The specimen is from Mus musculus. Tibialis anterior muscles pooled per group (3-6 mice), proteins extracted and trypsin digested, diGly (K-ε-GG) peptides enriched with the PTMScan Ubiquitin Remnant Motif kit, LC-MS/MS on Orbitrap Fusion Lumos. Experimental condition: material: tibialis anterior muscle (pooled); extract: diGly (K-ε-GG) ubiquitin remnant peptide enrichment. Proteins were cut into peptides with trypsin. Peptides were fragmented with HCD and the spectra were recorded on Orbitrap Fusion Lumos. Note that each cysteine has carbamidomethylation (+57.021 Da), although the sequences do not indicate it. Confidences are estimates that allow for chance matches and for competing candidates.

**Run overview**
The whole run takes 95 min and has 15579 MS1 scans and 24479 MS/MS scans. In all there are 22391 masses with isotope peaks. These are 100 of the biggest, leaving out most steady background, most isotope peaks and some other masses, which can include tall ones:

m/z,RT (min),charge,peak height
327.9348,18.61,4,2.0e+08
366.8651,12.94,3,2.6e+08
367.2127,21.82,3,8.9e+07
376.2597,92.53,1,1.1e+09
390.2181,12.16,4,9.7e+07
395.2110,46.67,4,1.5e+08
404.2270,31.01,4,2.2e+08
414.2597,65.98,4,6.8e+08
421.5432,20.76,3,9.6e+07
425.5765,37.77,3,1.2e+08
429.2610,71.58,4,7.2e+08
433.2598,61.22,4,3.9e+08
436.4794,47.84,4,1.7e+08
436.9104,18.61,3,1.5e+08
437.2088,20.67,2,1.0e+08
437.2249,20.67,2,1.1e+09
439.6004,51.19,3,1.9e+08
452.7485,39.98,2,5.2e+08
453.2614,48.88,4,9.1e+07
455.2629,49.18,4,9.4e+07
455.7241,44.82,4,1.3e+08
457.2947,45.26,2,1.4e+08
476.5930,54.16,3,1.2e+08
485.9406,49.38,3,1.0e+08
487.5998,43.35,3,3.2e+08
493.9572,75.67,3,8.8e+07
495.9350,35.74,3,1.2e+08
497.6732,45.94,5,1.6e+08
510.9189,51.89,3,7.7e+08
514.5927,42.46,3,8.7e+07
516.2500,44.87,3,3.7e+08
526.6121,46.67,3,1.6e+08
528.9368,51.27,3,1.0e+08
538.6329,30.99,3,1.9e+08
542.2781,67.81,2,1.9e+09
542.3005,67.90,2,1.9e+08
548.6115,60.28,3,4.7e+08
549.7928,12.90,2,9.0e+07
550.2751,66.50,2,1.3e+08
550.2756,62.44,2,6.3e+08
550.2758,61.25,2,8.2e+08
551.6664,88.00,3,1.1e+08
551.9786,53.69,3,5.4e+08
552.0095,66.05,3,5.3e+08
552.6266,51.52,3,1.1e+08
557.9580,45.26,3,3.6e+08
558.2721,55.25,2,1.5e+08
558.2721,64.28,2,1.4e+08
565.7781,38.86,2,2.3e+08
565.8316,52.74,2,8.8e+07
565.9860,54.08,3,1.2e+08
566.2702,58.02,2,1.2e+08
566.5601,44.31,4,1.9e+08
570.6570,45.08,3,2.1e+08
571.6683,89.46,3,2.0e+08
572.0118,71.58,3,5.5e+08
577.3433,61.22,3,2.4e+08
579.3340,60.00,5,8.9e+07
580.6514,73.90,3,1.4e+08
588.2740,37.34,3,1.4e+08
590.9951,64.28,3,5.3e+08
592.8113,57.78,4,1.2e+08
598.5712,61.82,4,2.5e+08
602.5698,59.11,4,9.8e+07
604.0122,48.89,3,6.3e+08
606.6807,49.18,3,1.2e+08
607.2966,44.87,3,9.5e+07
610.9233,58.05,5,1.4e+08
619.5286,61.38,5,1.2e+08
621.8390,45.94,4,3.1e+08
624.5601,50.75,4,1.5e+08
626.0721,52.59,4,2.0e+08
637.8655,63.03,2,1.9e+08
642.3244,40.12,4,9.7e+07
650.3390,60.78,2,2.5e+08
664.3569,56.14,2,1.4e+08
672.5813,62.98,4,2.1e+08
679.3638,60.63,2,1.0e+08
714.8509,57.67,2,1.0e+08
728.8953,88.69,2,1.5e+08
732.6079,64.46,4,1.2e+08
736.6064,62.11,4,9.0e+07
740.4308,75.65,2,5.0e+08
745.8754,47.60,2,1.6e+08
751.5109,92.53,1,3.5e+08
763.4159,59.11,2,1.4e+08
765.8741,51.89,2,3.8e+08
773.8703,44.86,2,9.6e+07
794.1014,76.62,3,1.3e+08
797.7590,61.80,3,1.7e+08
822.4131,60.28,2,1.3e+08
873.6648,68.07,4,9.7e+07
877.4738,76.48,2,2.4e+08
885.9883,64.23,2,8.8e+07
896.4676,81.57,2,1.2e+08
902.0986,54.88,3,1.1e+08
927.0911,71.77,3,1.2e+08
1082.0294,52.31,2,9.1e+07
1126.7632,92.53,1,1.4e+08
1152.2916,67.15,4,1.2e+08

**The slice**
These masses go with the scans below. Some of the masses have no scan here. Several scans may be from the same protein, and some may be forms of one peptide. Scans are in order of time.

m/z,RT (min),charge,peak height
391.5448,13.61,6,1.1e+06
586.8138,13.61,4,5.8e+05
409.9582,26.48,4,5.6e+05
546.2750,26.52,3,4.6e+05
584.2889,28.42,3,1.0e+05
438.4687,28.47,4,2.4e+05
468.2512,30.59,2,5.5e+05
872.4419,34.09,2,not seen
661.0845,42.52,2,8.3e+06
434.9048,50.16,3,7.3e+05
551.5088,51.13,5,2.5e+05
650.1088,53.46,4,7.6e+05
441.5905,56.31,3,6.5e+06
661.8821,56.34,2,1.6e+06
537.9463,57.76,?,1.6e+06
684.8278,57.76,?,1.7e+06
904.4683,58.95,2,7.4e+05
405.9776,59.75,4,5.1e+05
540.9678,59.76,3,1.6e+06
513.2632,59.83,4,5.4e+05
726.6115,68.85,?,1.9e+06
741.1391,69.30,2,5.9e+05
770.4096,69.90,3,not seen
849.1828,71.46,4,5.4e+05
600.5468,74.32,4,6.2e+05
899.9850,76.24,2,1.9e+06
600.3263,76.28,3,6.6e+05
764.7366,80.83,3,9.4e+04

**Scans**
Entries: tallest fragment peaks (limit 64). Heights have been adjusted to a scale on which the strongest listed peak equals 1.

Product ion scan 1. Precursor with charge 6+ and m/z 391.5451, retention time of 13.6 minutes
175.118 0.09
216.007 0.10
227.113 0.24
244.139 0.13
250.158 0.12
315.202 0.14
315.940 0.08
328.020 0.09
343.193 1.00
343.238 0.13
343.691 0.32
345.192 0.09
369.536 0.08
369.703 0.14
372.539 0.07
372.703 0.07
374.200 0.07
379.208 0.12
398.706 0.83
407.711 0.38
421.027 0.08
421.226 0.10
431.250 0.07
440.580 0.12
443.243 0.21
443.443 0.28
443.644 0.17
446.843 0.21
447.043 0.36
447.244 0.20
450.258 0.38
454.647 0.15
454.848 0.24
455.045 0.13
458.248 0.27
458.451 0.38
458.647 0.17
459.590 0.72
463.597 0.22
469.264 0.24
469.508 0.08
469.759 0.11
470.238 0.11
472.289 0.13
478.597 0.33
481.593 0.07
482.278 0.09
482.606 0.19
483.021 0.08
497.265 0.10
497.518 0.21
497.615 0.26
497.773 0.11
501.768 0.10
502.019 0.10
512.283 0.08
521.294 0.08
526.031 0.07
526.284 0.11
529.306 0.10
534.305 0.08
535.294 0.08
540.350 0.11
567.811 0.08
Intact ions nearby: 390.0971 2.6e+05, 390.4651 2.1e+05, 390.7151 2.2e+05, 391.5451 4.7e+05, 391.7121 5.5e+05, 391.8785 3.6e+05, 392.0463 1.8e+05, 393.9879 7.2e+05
Interpreted peaks: 175.118 y1 | 250.158 y4++ | 343.193 y6++ | 407.711 y7++ | 244.139 b2 | 470.238 b4 | 567.811 b10++ | 459.590 b11+++ | 478.597 b12+++ | 482.278 y4-NH3 | 398.706 y7-H2O++ | 227.113 b2-NH3
Match: SRPETGRPRPK(+114.04)GPEGERPAR
Confidence in the match: 90%

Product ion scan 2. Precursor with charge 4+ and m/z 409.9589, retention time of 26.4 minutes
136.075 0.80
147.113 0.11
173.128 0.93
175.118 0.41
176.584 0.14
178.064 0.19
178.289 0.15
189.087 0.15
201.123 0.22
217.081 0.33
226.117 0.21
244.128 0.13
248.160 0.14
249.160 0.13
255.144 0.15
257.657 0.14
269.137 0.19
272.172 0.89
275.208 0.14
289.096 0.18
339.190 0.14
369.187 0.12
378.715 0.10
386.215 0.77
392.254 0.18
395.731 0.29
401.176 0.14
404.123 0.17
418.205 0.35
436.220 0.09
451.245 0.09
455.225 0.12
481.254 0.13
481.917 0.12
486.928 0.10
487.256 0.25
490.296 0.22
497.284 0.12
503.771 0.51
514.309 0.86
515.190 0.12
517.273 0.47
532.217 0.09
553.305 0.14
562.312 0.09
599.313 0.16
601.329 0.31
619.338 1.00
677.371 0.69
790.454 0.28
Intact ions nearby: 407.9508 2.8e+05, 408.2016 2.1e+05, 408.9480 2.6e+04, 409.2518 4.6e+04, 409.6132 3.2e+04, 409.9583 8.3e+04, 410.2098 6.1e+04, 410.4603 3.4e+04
Interpreted peaks: 175.118 y1 | 272.172 y2 | 386.215 y3 | 514.309 y4 | 257.657 y4++ | 677.371 y5 | 339.190 y5++ | 790.454 y6 | 395.731 y6++ | 503.771 y8++ | 553.305 y9++ | 289.096 b2 | 404.123 b3 | 532.217 b4 | 255.144 y2-NH3 | 369.187 y3-NH3 | 497.284 y4-NH3 | 451.245 y7-H2O++ | 515.190 b4-NH3 | 189.087 SE-CO internal | 217.081 SE internal | 244.128 DK internal | 136.075 imm Y
Match: CQDKVSELYKNPR
Confidence in the match: 99%

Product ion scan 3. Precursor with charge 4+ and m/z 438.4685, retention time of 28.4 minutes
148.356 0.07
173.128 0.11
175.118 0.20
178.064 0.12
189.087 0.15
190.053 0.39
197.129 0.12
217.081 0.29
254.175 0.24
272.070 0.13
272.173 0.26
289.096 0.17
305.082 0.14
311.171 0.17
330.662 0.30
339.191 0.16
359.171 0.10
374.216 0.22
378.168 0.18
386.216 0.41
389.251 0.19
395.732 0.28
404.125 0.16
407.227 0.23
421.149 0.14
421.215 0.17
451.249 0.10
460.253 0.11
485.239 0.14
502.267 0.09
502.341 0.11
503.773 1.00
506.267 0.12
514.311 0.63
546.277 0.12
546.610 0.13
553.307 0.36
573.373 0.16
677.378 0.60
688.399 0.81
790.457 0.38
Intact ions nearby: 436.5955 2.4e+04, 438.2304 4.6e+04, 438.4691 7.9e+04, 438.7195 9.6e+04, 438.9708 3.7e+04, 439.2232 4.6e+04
Compared with scan 2, this peptide measures about 114.04 Da heavier. Shared peaks include that scan's y3, y4, y5, y5++, y6, y6++, y8++ and y9++.
Interpreted peaks: 175.118 y1 | 272.173 y2 | 386.216 y3 | 514.311 y4 | 677.378 y5 | 339.191 y5++ | 790.457 y6 | 395.732 y6++ | 460.253 y7++ | 503.773 y8++ | 553.307 y9++ | 289.096 b2 | 404.125 b3 | 451.249 y7-H2O++ | 272.070 b2-NH3 | 189.087 SE-CO internal | 217.081 SE internal
Match: CQDK(+114.04)VSELYKNPR
Confidence in the match: 99%

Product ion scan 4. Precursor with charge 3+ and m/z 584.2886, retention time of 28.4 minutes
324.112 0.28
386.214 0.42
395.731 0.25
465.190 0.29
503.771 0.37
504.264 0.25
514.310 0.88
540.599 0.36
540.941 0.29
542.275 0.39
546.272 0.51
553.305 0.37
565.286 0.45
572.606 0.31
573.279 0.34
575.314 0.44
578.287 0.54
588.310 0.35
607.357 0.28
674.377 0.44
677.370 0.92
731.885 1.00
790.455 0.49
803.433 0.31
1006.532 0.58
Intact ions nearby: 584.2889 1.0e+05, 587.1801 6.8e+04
Same neutral mass as scan 3, at another charge and at about the same time. Recurring here: that scan's y3, y4, y5, y6, y6++, y8++ and y9++.
Interpreted peaks: 386.214 y3 | 514.310 y4 | 677.370 y5 | 790.455 y6 | 395.731 y6++ | 1006.532 y8 | 503.771 y8++ | 553.305 y9++ | 674.377 y10++ | 731.885 y11++ | 578.287 parent-H2O+++
Match: CQDK(+114.04)VSELYKNPR
Confidence in the match: 99%

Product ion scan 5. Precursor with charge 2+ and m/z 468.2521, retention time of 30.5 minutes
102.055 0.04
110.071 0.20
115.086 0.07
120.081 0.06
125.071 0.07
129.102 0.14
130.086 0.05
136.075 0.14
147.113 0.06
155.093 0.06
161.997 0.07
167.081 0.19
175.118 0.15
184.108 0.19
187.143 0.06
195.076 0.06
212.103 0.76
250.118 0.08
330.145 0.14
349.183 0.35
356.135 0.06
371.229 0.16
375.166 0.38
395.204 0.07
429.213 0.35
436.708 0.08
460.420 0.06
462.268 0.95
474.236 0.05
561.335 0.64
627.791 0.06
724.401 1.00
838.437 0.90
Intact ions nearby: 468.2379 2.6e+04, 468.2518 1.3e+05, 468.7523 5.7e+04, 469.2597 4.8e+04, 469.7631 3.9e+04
Interpreted peaks: no ion series assigned
Match: none found

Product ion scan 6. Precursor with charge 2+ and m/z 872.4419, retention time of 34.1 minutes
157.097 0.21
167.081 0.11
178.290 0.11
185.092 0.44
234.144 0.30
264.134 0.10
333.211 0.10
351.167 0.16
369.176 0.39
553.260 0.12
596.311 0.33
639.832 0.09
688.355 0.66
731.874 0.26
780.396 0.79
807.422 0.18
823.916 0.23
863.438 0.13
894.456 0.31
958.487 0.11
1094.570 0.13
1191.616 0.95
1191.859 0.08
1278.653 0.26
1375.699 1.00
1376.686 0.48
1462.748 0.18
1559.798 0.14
Interpreted peaks: no ion series assigned
Match: unidentified

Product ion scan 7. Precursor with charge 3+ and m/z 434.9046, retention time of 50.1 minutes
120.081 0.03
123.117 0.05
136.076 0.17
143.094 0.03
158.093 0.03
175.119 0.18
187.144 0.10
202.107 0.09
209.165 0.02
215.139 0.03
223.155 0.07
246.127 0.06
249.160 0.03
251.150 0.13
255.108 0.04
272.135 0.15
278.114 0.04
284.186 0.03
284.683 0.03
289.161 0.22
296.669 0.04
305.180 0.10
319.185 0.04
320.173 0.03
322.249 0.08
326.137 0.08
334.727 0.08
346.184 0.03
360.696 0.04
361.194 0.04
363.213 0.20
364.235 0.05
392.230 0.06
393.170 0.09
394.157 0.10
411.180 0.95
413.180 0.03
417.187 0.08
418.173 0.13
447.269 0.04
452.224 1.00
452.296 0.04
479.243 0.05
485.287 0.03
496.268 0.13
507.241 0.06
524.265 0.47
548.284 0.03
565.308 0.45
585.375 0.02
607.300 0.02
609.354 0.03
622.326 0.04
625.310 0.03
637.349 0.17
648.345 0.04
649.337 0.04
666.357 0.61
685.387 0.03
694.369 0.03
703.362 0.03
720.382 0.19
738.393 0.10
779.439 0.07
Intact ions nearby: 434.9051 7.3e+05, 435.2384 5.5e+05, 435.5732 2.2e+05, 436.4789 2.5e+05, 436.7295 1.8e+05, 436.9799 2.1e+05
Interpreted peaks: 175.119 y1 | 289.161 y2 | 452.224 y3 | 565.308 y4 | 666.357 y5 | 779.439 y6 | 411.180 b3 | 524.265 b4 | 637.349 b5 | 738.393 b6 | 158.093 y1-NH3 | 272.135 y2-NH3 | 548.284 y4-NH3 | 648.345 y5-H2O | 393.170 b3-H2O | 720.382 b6-H2O | 360.696 b6-H2O++ | 246.127 a2 | 496.268 a4 | 609.354 a5 | 187.144 IT-CO internal | 215.139 IT internal | 223.155 LH-CO internal | 251.150 LH internal | 278.114 YN internal | 364.235 LHI internal | 136.076 imm Y
Match: CLHIITLYNR
Confidence in the match: 99%

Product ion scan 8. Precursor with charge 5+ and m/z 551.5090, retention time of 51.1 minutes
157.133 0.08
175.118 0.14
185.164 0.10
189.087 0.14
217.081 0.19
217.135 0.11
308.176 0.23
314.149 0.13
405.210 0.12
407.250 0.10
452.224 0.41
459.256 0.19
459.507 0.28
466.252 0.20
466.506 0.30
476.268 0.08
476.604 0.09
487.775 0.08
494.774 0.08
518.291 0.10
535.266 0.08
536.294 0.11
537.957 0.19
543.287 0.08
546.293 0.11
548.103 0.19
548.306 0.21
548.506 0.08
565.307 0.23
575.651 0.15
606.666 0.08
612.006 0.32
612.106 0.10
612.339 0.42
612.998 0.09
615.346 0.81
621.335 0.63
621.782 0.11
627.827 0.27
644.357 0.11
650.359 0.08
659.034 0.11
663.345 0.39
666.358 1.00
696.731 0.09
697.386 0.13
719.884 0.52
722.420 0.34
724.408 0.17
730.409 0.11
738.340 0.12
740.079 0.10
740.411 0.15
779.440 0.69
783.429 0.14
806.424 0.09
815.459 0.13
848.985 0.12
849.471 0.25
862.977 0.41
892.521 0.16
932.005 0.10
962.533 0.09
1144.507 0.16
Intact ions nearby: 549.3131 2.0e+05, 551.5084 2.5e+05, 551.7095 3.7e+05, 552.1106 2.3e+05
Compared with scan 7, the neutral mass is about 1450.82 Da heavier. Recurring here: that scan's y1, y3, y4, y5 and y6.
Interpreted peaks: 175.118 y1 | 452.224 y3 | 565.307 y4 | 666.358 y5 | 779.440 y6 | 892.521 y7 | 548.306 y13+++ | 740.079 y17+++ | 407.250 b3 | 536.294 b4 | 806.424 b12++ | 537.957 b12+++ | 862.977 b13++ | 575.651 b13+++ | 621.335 b14+++ | 659.034 b15+++ | 696.731 b16+++ | 730.409 b17+++ | 518.291 b4-H2O | 548.103 parent-NH3^5 | 740.411 y17+++ isotope
Match: RIHEYKRQLLNCLHIITLYNR
Confidence in the match: 99%

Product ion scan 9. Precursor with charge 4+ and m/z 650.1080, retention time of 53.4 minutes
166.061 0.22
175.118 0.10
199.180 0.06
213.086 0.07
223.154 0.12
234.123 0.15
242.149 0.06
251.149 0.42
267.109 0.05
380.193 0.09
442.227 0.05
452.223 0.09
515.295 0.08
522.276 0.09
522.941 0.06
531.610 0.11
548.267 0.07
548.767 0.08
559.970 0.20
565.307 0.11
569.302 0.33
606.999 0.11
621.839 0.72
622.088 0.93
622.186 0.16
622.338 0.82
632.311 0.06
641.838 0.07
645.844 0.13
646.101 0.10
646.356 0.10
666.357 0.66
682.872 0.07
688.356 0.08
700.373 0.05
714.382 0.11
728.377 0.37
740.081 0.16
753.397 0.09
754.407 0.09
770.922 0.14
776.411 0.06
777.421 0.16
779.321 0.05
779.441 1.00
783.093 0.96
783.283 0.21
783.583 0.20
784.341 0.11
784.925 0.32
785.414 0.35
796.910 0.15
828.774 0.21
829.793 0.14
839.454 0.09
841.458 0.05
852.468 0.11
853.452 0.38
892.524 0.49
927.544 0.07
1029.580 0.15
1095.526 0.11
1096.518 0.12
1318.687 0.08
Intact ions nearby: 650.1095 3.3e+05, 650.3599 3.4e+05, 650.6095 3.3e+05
Compared with scan 8, this peptide measures about 156.11 Da lighter. Recurring here: scan 8's y1, y3, y4, y5, y6, y7 and y17+++. Moved by the same mass, divided by the ion's charge: that scan's b3 to 251.149 (b2 here), b4 to 380.193 (b3 here), b12++ to 728.377 (b11++ here), b13++ to 784.925 (b12++ here), b14+++ to 569.302 (b13+++ here).
Interpreted peaks: 175.118 y1 | 452.223 y3 | 565.307 y4 | 666.357 y5 | 779.441 y6 | 892.524 y7 | 1029.580 y8 | 515.295 y8++ | 740.081 y17+++ | 783.093 y18+++ | 828.774 y19+++ | 621.839 y19++++ | 251.149 b2 | 380.193 b3 | 728.377 b11++ | 784.925 b12++ | 853.452 b13++ | 569.302 b13+++ | 606.999 b14+++ | 776.411 b12-NH3++ | 223.154 a2 | 645.844 parent-NH3++++ | 242.149 QL internal | 267.109 HE internal | 622.088 y19++++ isotope | 622.338 y19++++ 2nd isotope | 646.101 parent-NH3++++ isotope | 646.356 parent-NH3++++ 2nd isotope
Match: IHEYKRQLLNCLHIITLYNR
Confidence in the match: 99%

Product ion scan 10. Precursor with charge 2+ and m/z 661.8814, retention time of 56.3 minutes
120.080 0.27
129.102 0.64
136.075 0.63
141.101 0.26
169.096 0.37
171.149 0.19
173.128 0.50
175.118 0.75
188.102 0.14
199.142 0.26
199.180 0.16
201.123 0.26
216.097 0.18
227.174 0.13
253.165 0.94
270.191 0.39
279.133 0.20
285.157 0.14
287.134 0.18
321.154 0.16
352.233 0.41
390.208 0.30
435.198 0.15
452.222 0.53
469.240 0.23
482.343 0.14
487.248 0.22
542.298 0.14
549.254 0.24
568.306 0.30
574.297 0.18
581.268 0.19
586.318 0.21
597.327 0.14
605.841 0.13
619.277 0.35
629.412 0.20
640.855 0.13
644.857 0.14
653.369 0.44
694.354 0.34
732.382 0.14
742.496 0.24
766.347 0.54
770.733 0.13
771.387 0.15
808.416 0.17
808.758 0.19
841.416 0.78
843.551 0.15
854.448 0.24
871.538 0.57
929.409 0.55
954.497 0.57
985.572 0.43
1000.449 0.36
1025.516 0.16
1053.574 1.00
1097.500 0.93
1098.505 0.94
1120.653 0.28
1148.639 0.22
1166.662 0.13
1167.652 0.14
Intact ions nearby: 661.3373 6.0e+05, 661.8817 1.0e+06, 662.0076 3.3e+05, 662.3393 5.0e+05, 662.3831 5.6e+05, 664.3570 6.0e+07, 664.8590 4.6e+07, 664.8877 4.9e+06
Interpreted peaks: 175.118 y1 | 452.222 y3 | 581.268 y4 | 694.354 y5 | 841.416 y6 | 954.497 y7 | 1053.574 y8 | 270.191 b2 | 482.343 b4 | 629.412 b5 | 742.496 b6 | 871.538 b7 | 985.572 b8 | 1148.639 b9 | 321.154 y2-NH3 | 435.198 y3-NH3 | 469.240 y7-NH3++ | 253.165 b2-NH3 | 352.233 b3-NH3 | 1120.653 a9 | 653.369 parent-NH3++ | 120.080 imm F | 136.075 imm Y
Match: LRVIFLENYR
Confidence in the match: 99%

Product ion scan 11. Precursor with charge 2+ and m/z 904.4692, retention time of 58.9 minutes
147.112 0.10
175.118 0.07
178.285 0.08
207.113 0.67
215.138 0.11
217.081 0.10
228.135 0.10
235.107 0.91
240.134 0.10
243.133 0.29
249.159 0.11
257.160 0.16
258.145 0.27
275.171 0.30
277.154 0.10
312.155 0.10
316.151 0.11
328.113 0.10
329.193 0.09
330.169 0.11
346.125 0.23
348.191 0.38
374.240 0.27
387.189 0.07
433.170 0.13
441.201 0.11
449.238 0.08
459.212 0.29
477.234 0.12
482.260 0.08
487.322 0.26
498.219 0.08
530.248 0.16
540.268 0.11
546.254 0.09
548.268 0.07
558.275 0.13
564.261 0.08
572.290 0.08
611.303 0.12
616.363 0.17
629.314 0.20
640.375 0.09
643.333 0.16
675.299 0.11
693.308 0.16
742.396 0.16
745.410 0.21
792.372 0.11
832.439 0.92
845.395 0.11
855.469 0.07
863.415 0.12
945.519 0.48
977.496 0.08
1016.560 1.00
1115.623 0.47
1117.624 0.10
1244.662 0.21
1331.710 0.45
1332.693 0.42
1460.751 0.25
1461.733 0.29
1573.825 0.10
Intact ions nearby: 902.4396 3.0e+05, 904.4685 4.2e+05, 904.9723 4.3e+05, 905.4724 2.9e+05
Interpreted peaks: 147.112 y1 | 275.171 y2 | 374.240 y3 | 487.322 y4 | 616.363 y5 | 745.410 y6 | 832.439 y7 | 945.519 y8 | 1016.560 y9 | 1115.623 y10 | 1244.662 y11 | 1331.710 y12 | 1460.751 y13 | 1573.825 y14 | 235.107 b2 | 348.191 b3 | 477.234 b4 | 564.261 b5 | 693.308 b6 | 792.372 b7 | 863.415 b8 | 257.160 y2-H2O | 258.145 y2-NH3 | 546.254 b5-H2O | 675.299 b6-H2O | 845.395 b8-H2O | 207.113 a2 | 449.238 a4 | 215.138 LE-CO internal | 217.081 ES internal | 228.135 VQ internal | 243.133 LE internal | 249.159 YL-CO internal | 277.154 YL internal | 316.151 SEV internal | 328.113 ESE-H2O internal | 346.125 ESE internal | 387.189 SEVA internal
Match: AYLESEVAISEELVQK
Confidence in the match: 99%

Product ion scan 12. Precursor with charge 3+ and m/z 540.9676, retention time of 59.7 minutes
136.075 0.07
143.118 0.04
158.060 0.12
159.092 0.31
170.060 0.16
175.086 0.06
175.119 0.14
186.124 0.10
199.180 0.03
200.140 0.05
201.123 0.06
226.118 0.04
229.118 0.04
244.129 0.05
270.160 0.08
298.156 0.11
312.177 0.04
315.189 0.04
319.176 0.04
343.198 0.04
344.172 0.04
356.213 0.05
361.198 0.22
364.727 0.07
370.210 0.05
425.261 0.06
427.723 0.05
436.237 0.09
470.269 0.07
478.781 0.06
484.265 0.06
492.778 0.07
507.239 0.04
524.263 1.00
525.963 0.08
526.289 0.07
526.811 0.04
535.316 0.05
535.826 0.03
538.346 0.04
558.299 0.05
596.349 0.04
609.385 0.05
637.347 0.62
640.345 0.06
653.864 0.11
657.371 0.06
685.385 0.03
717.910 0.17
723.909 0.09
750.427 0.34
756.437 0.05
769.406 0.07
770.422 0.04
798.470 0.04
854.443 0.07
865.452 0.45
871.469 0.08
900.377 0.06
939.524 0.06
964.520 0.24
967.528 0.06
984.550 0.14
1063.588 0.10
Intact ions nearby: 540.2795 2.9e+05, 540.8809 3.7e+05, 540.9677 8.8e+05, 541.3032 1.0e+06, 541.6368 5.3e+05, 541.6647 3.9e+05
Interpreted peaks: 175.119 y1 | 361.198 y2 | 524.263 y3 | 637.347 y4 | 319.176 y4++ | 750.427 y5 | 865.452 y6 | 964.520 y7 | 1063.588 y8 | 596.349 y9++ | 653.864 y10++ | 717.910 y11++ | 558.299 b4 | 657.371 b5 | 756.437 b6 | 871.469 b7 | 436.237 b7++ | 984.550 b8 | 492.778 b8++ | 344.172 y2-NH3 | 507.239 y3-NH3 | 298.156 b2-NH3 | 640.345 b5-NH3 | 370.210 b6-NH3++ | 854.443 b7-NH3 | 427.723 b7-NH3++ | 967.528 b8-NH3 | 484.265 b8-NH3++ | 201.123 DL-CO internal | 229.118 DL internal | 244.129 KD internal | 343.198 DKV internal | 136.075 imm Y | 159.092 imm W
Match: WKDKVVDLLYWR
Confidence in the match: 99%

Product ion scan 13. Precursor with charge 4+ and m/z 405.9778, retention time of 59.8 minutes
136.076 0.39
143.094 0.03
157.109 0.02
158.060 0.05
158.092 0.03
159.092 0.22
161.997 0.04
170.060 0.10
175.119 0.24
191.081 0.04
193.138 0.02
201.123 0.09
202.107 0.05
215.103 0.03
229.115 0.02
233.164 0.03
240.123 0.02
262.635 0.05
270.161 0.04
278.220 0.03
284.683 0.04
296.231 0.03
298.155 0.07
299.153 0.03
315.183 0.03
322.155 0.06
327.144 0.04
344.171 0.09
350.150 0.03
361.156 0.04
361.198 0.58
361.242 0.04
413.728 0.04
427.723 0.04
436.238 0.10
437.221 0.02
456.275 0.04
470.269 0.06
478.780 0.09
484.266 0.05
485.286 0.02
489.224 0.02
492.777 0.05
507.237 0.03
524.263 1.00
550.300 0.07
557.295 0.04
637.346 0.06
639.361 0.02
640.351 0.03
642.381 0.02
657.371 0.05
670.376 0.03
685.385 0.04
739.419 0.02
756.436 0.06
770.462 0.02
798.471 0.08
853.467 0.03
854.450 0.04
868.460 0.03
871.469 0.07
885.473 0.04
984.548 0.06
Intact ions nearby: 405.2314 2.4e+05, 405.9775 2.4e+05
The same neutral mass as scan 12, in a different charge state and at about the same time. Recurring here: scan 12's b7, b7++, b8, b8++, y1, y2, y3 and y4.
Interpreted peaks: 175.119 y1 | 361.198 y2 | 524.263 y3 | 262.635 y3++ | 637.346 y4 | 315.183 b2 | 158.092 b2++ | 657.371 b5 | 756.436 b6 | 871.469 b7 | 436.238 b7++ | 984.548 b8 | 492.777 b8++ | 157.109 y1-H2O | 344.171 y2-NH3 | 507.237 y3-NH3 | 298.155 b2-NH3 | 639.361 b5-H2O | 640.351 b5-NH3 | 739.419 b6-NH3 | 853.467 b7-H2O | 854.450 b7-NH3 | 427.723 b7-NH3++ | 484.266 b8-NH3++ | 215.103 VD internal | 322.155 YW-CO internal | 350.150 YW internal | 136.076 imm Y | 159.092 imm W
Match: WKDKVVDLLYWR
Confidence in the match: 99%

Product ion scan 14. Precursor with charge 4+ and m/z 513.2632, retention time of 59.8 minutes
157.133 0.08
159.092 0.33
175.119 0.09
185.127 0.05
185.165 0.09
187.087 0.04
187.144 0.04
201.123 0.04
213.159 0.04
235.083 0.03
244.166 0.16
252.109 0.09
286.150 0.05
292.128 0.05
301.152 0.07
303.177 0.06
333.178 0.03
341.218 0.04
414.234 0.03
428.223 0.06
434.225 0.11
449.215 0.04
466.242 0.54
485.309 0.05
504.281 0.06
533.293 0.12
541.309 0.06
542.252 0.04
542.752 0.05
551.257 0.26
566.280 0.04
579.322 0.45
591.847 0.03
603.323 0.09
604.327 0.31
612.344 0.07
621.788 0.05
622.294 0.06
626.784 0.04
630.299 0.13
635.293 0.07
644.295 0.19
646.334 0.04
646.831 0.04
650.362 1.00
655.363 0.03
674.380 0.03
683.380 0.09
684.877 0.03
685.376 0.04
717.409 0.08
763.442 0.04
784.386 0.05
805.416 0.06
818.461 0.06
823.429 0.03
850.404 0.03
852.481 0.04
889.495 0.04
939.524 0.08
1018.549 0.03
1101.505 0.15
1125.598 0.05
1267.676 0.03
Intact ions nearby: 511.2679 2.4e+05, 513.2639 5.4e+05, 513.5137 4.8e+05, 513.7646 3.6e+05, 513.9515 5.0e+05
Interpreted peaks: 175.119 y1 | 303.177 y2 | 466.242 y3 | 579.322 y4 | 650.362 y5 | 763.442 y6 | 252.109 b2 | 566.280 b4 | 784.386 b6 | 1101.505 b9 | 551.257 b9++ | 644.295 b10++ | 286.150 y2-NH3 | 449.215 y3-NH3 | 235.083 b2-NH3 | 542.252 b9-H2O++ | 635.293 b10-H2O++ | 157.133 IA-CO internal | 185.127 IA internal | 292.128 YQ internal | 159.092 imm W | 542.752 b9-H2O++ isotope
Match: NHKWFATTDWIAIYQR
Confidence in the match: 99%

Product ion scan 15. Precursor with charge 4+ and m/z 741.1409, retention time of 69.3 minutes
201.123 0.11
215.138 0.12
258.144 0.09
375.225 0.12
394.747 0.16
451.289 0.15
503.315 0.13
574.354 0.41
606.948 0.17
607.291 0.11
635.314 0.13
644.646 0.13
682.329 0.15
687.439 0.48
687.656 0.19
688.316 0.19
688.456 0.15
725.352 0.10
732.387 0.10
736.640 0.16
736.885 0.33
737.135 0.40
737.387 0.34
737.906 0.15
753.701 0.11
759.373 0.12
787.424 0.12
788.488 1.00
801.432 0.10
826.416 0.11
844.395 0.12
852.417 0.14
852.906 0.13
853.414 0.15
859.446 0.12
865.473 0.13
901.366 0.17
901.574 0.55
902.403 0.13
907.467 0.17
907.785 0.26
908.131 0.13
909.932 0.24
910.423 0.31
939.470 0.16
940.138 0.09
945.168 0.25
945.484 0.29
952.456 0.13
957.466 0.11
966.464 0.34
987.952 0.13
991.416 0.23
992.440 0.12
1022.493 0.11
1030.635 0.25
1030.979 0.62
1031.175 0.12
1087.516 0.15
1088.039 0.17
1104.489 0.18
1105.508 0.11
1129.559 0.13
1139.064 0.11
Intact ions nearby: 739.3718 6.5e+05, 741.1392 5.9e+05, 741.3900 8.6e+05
Interpreted peaks: 687.439 y5 | 788.488 y6 | 394.747 y6++ | 901.574 y7 | 451.289 y7++ | 1022.493 b17-NH3++
Match: WLYGSLPWTNCLPNTEKITRQKQK
Confidence in the match: 35%

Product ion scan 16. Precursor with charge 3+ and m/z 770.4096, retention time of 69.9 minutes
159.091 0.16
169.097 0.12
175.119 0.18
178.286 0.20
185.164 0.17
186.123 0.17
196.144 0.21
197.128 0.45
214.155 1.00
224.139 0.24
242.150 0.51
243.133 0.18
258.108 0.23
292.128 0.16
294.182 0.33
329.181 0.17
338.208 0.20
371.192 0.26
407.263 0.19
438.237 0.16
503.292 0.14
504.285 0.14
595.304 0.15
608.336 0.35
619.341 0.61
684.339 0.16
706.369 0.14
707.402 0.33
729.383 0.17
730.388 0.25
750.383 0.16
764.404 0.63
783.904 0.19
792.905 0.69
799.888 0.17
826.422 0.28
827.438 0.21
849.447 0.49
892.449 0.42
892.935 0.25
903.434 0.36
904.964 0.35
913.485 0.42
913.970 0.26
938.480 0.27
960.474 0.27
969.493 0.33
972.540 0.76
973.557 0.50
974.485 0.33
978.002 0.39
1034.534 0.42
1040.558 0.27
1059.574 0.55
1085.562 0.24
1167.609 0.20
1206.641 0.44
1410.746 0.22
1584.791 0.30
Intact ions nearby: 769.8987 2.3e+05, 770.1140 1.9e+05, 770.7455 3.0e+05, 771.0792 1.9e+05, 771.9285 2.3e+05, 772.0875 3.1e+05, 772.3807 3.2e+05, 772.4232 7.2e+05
Interpreted peaks: 294.182 y2 | 407.263 y3 | 619.341 y5 | 972.540 y8 | 1059.574 y9 | 1206.641 y10 | 1410.746 y12 | 1584.791 y14 | 792.905 y14++ | 849.447 y15++ | 913.485 y16++ | 978.002 y17++ | 1034.534 y18++ | 242.150 b2 | 504.285 y4-H2O | 729.383 y6-H2O | 730.388 y6-NH3 | 783.904 y14-H2O++ | 904.964 y16-NH3++ | 969.493 y17-NH3++ | 224.139 b2-H2O | 338.208 b3-NH3 | 595.304 b5-NH3 | 707.402 b6-H2O | 938.480 b9-H2O | 1085.562 b10-H2O | 214.155 a2 | 764.404 parent-H2O+++ | 243.133 IE internal | 258.108 EQ internal | 292.128 SGF internal | 329.181 QLS internal | 371.192 IEQ internal
Match: QIIEQLSSGFFSPKQPDLFK
Confidence in the match: 99%

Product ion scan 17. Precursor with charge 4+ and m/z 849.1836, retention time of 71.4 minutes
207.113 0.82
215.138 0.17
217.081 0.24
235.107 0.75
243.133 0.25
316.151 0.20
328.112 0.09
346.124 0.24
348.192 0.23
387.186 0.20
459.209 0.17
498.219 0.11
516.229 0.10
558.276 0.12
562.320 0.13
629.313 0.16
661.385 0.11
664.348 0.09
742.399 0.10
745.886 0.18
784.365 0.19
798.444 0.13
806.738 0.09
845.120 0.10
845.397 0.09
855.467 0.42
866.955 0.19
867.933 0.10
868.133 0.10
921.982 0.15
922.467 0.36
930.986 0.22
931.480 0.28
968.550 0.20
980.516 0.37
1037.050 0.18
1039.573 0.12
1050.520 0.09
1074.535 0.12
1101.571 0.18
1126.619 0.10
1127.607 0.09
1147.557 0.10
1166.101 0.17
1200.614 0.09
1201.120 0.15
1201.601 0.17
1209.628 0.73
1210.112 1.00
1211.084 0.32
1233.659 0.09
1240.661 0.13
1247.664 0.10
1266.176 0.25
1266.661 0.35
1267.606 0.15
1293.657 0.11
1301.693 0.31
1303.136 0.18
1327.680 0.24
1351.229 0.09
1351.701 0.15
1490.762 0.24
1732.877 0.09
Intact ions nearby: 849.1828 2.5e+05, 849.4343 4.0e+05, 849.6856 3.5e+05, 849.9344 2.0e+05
Against scan 11, the neutral mass is about 1585.78 Da heavier. Shared peaks include that scan's b2 and b3. Moved by the same mass: scan 11's y1 to 1732.877 (y15 here).
Interpreted peaks: 562.320 y5 | 661.385 y6 | 798.444 y7 | 855.467 y8 | 968.550 y9 | 1039.573 y10 | 1126.619 y11 | 1240.661 y12 | 1327.680 y13 | 664.348 y13++ | 1490.762 y14 | 745.886 y14++ | 1732.877 y15 | 866.955 y15++ | 930.986 y16++ | 980.516 y17++ | 1037.050 y18++ | 1101.571 y19++ | 1166.101 y20++ | 1209.628 y21++ | 806.738 y21+++ | 1266.176 y22++ | 1301.693 y23++ | 868.133 y23+++ | 1351.229 y24++ | 235.107 b2 | 348.192 b3 | 921.982 y16-H2O++ | 922.467 y16-NH3++ | 1200.614 y21-H2O++ | 1201.120 y21-NH3++ | 845.397 b8-H2O | 207.113 a2 | 215.138 TI internal | 217.081 ES internal | 243.133 LE internal | 316.151 SEV internal | 328.112 ESE-H2O internal | 346.124 ESE internal | 387.186 SEVA internal | 459.209 LESE internal | 931.480 y16++ isotope
Match: AYLESEVAISEELVQK(+114.04)YSNSALGHVNSTIK
Confidence in the match: 99%

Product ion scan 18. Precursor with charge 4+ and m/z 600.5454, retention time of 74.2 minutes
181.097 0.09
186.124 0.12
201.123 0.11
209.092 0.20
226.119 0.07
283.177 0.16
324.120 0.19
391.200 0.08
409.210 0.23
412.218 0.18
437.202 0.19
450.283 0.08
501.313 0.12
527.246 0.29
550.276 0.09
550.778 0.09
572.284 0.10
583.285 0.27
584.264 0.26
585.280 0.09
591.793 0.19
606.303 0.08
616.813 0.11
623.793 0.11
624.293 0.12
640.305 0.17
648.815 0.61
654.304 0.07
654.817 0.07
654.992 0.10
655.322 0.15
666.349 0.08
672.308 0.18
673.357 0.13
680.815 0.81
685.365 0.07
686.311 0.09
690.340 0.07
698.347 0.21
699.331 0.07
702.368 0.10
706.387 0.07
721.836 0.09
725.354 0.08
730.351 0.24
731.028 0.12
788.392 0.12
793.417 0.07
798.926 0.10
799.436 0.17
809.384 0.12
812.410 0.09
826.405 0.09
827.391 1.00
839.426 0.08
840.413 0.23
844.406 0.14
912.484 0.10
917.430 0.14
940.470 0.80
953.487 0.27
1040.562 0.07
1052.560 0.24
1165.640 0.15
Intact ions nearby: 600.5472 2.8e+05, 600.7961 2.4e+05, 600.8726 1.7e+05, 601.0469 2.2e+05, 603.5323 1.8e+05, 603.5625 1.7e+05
Interpreted peaks: 450.283 y3 | 702.368 y5 | 839.426 y6 | 550.276 y8++ | 623.793 y9++ | 680.815 y10++ | 730.351 y11++ | 844.406 y13++ | 654.992 y15+++ | 731.028 y17+++ | 209.092 b2 | 324.120 b3 | 437.202 b4 | 584.264 b5 | 827.391 b7 | 940.470 b8 | 591.793 y9-CH4SO++ | 648.815 y10-CH4SO++ | 672.308 y10-NH3++ | 721.836 y11-NH3++ | 812.410 y13-CH4SO++ | 809.384 b7-H2O | 698.347 b12-H2O++ | 181.097 a2 | 409.210 a4 | 912.484 a8 | 391.200 FKD internal | 550.778 y8++ isotope | 624.293 y9++ isotope | 655.322 y15+++ isotope
Match: (-17.03)-QPDLFKDIVNM(+15.99)LM(+15.99)HHDRFK
Confidence in the match: 99%

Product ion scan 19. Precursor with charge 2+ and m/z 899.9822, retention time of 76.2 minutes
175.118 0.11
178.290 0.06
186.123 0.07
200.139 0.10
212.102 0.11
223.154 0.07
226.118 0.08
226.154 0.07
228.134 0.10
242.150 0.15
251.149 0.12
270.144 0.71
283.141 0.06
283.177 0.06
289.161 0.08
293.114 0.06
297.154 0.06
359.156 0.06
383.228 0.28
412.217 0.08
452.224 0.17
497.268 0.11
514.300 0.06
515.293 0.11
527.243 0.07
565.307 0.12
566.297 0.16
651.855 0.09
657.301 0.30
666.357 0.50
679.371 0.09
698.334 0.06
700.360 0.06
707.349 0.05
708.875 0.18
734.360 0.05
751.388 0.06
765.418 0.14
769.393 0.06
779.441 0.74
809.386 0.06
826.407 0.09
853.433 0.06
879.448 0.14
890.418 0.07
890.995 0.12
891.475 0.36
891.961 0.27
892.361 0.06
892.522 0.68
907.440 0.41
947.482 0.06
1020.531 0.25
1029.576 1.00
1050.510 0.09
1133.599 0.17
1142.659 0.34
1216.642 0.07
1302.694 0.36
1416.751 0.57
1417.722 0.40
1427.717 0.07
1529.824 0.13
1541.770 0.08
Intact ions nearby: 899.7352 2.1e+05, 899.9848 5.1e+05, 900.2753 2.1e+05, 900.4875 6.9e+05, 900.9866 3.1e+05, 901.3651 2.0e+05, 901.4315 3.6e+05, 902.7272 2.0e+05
Relative to scan 7, this peptide measures about 496.26 Da heavier. The peaks in common include scan 7's y1, y2, y3, y4, y5 and y6. Moved by the same mass: scan 7's b3 to 907.440 (b7 here), b4 to 1020.531 (b8 here), b5 to 1133.599 (b9 here).
Interpreted peaks: 175.118 y1 | 289.161 y2 | 452.224 y3 | 565.307 y4 | 666.357 y5 | 779.441 y6 | 892.522 y7 | 1029.576 y8 | 515.293 y8++ | 1142.659 y9 | 1302.694 y10 | 651.855 y10++ | 1416.751 y11 | 708.875 y11++ | 1529.824 y12 | 765.418 y12++ | 270.144 b2 | 383.228 b3 | 497.268 b4 | 657.301 b5 | 907.440 b7 | 1020.531 b8 | 1133.599 b9 | 700.360 y11-NH3++ | 890.418 b7-NH3 | 1216.642 b10-H2O | 242.150 a2 | 879.448 a7 | 891.475 parent-NH3++ | 200.139 LN-CO internal | 223.154 LH-CO internal | 228.134 LN internal | 251.149 LH internal
Match: (+27.99)-QLLNCLHIITLYNR
Confidence in the match: 90%

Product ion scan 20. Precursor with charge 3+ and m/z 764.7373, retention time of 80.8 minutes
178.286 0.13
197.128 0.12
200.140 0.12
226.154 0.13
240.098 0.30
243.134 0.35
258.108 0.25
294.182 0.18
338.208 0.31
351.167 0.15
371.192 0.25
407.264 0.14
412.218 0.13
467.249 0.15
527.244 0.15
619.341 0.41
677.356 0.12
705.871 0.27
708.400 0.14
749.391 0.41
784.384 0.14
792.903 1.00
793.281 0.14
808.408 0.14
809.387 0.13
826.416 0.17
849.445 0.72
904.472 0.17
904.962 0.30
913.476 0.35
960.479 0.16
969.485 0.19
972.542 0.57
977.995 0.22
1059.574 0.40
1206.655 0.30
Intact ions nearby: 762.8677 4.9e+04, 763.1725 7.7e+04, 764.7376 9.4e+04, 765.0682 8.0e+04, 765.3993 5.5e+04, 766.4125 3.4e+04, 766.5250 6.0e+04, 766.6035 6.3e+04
Relative to scan 16, the neutral mass is about 17.02 Da lighter. The peaks in common include scan 16's y5, y8, y9, y10, y14++, y15++, y16++ and y17++.
Interpreted peaks: 294.182 y2 | 407.264 y3 | 619.341 y5 | 972.542 y8 | 1059.574 y9 | 1206.655 y10 | 677.356 y11++ | 705.871 y12++ | 749.391 y13++ | 792.903 y14++ | 849.445 y15++ | 913.476 y16++ | 977.995 y17++ | 338.208 b3 | 467.249 b4 | 708.400 b6 | 784.384 y14-NH3++ | 904.472 y16-H2O++ | 904.962 y16-NH3++ | 969.485 y17-NH3++ | 197.128 a2 | 226.154 PK internal | 240.098 EQ-H2O internal | 243.134 IE internal | 258.108 EQ internal | 371.192 IEQ internal
Match: (-17.03)-QIIEQLSSGFFSPKQPDLFK
Confidence in the match: 99%

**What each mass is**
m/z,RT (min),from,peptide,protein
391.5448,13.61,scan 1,SRPETGRPRPK(+114.04)GPEGERPAR,Rps10
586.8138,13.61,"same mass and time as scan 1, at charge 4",SRPETGRPRPK(+114.04)GPEGERPAR,Rps10
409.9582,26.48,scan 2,CQDKVSELYKNPR,Pygm
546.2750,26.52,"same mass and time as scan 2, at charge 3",CQDKVSELYKNPR,Pygm
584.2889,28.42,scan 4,CQDK(+114.04)VSELYKNPR,Pygm
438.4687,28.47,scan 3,CQDK(+114.04)VSELYKNPR,Pygm
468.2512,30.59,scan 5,unknown,-
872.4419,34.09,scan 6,unknown,-
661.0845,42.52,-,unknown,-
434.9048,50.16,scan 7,CLHIITLYNR,Pygm (or a close relative)
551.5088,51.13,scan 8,RIHEYKRQLLNCLHIITLYNR,Pygm (or a close relative)
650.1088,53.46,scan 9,IHEYKRQLLNCLHIITLYNR,Pygm (or a close relative)
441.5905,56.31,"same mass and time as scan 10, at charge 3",LRVIFLENYR,Pygm (or a close relative)
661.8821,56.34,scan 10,LRVIFLENYR,Pygm (or a close relative)
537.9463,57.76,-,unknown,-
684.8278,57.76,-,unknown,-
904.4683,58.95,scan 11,AYLESEVAISEELVQK,Rtn4 (or a close relative)
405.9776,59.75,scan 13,WKDKVVDLLYWR,Rtn4
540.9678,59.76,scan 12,WKDKVVDLLYWR,Rtn4
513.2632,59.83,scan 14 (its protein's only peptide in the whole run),NHKWFATTDWIAIYQR,Prkaca (rests on one peptide)
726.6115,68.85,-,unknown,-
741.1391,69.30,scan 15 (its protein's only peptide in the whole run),WLYGSLPWTNCLPNTEKITRQKQK (only a guess),"Vrk3, if the peptide is right (rests on one peptide)"
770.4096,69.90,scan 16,QIIEQLSSGFFSPKQPDLFK,Pygm
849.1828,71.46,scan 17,AYLESEVAISEELVQK(+114.04)YSNSALGHVNSTIK,Rtn4 (or a close relative)
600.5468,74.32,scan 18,(-17.03)-QPDLFKDIVNM(+15.99)LM(+15.99)HHDRFK,Pygm
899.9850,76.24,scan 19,(+27.99)-QLLNCLHIITLYNR,Pygm (or a close relative)
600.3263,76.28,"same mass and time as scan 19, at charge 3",(+27.99)-QLLNCLHIITLYNR,Pygm (or a close relative)
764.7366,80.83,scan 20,(-17.03)-QIIEQLSSGFFSPKQPDLFK,Pygm

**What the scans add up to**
- Scans 2, 3, 4, 7, 8, 9, 10, 16, 18, 19 and 20: 8 peptides of Glycogen phosphorylase, muscle form (Pygm, Q9WUB3). These scans cover residues 570-590, 641-650, 741-773 and 784-796 of its 842 residues. 5 of the peptides could also come from a close relative.
- Scans 11, 12, 13 and 17: 3 peptides of Isoform C of Reticulon-4 (Rtn4, Q99P72-1). These scans cover residues 8-19 and 82-111 of its 199 residues. 2 of the peptides could also come from a close relative.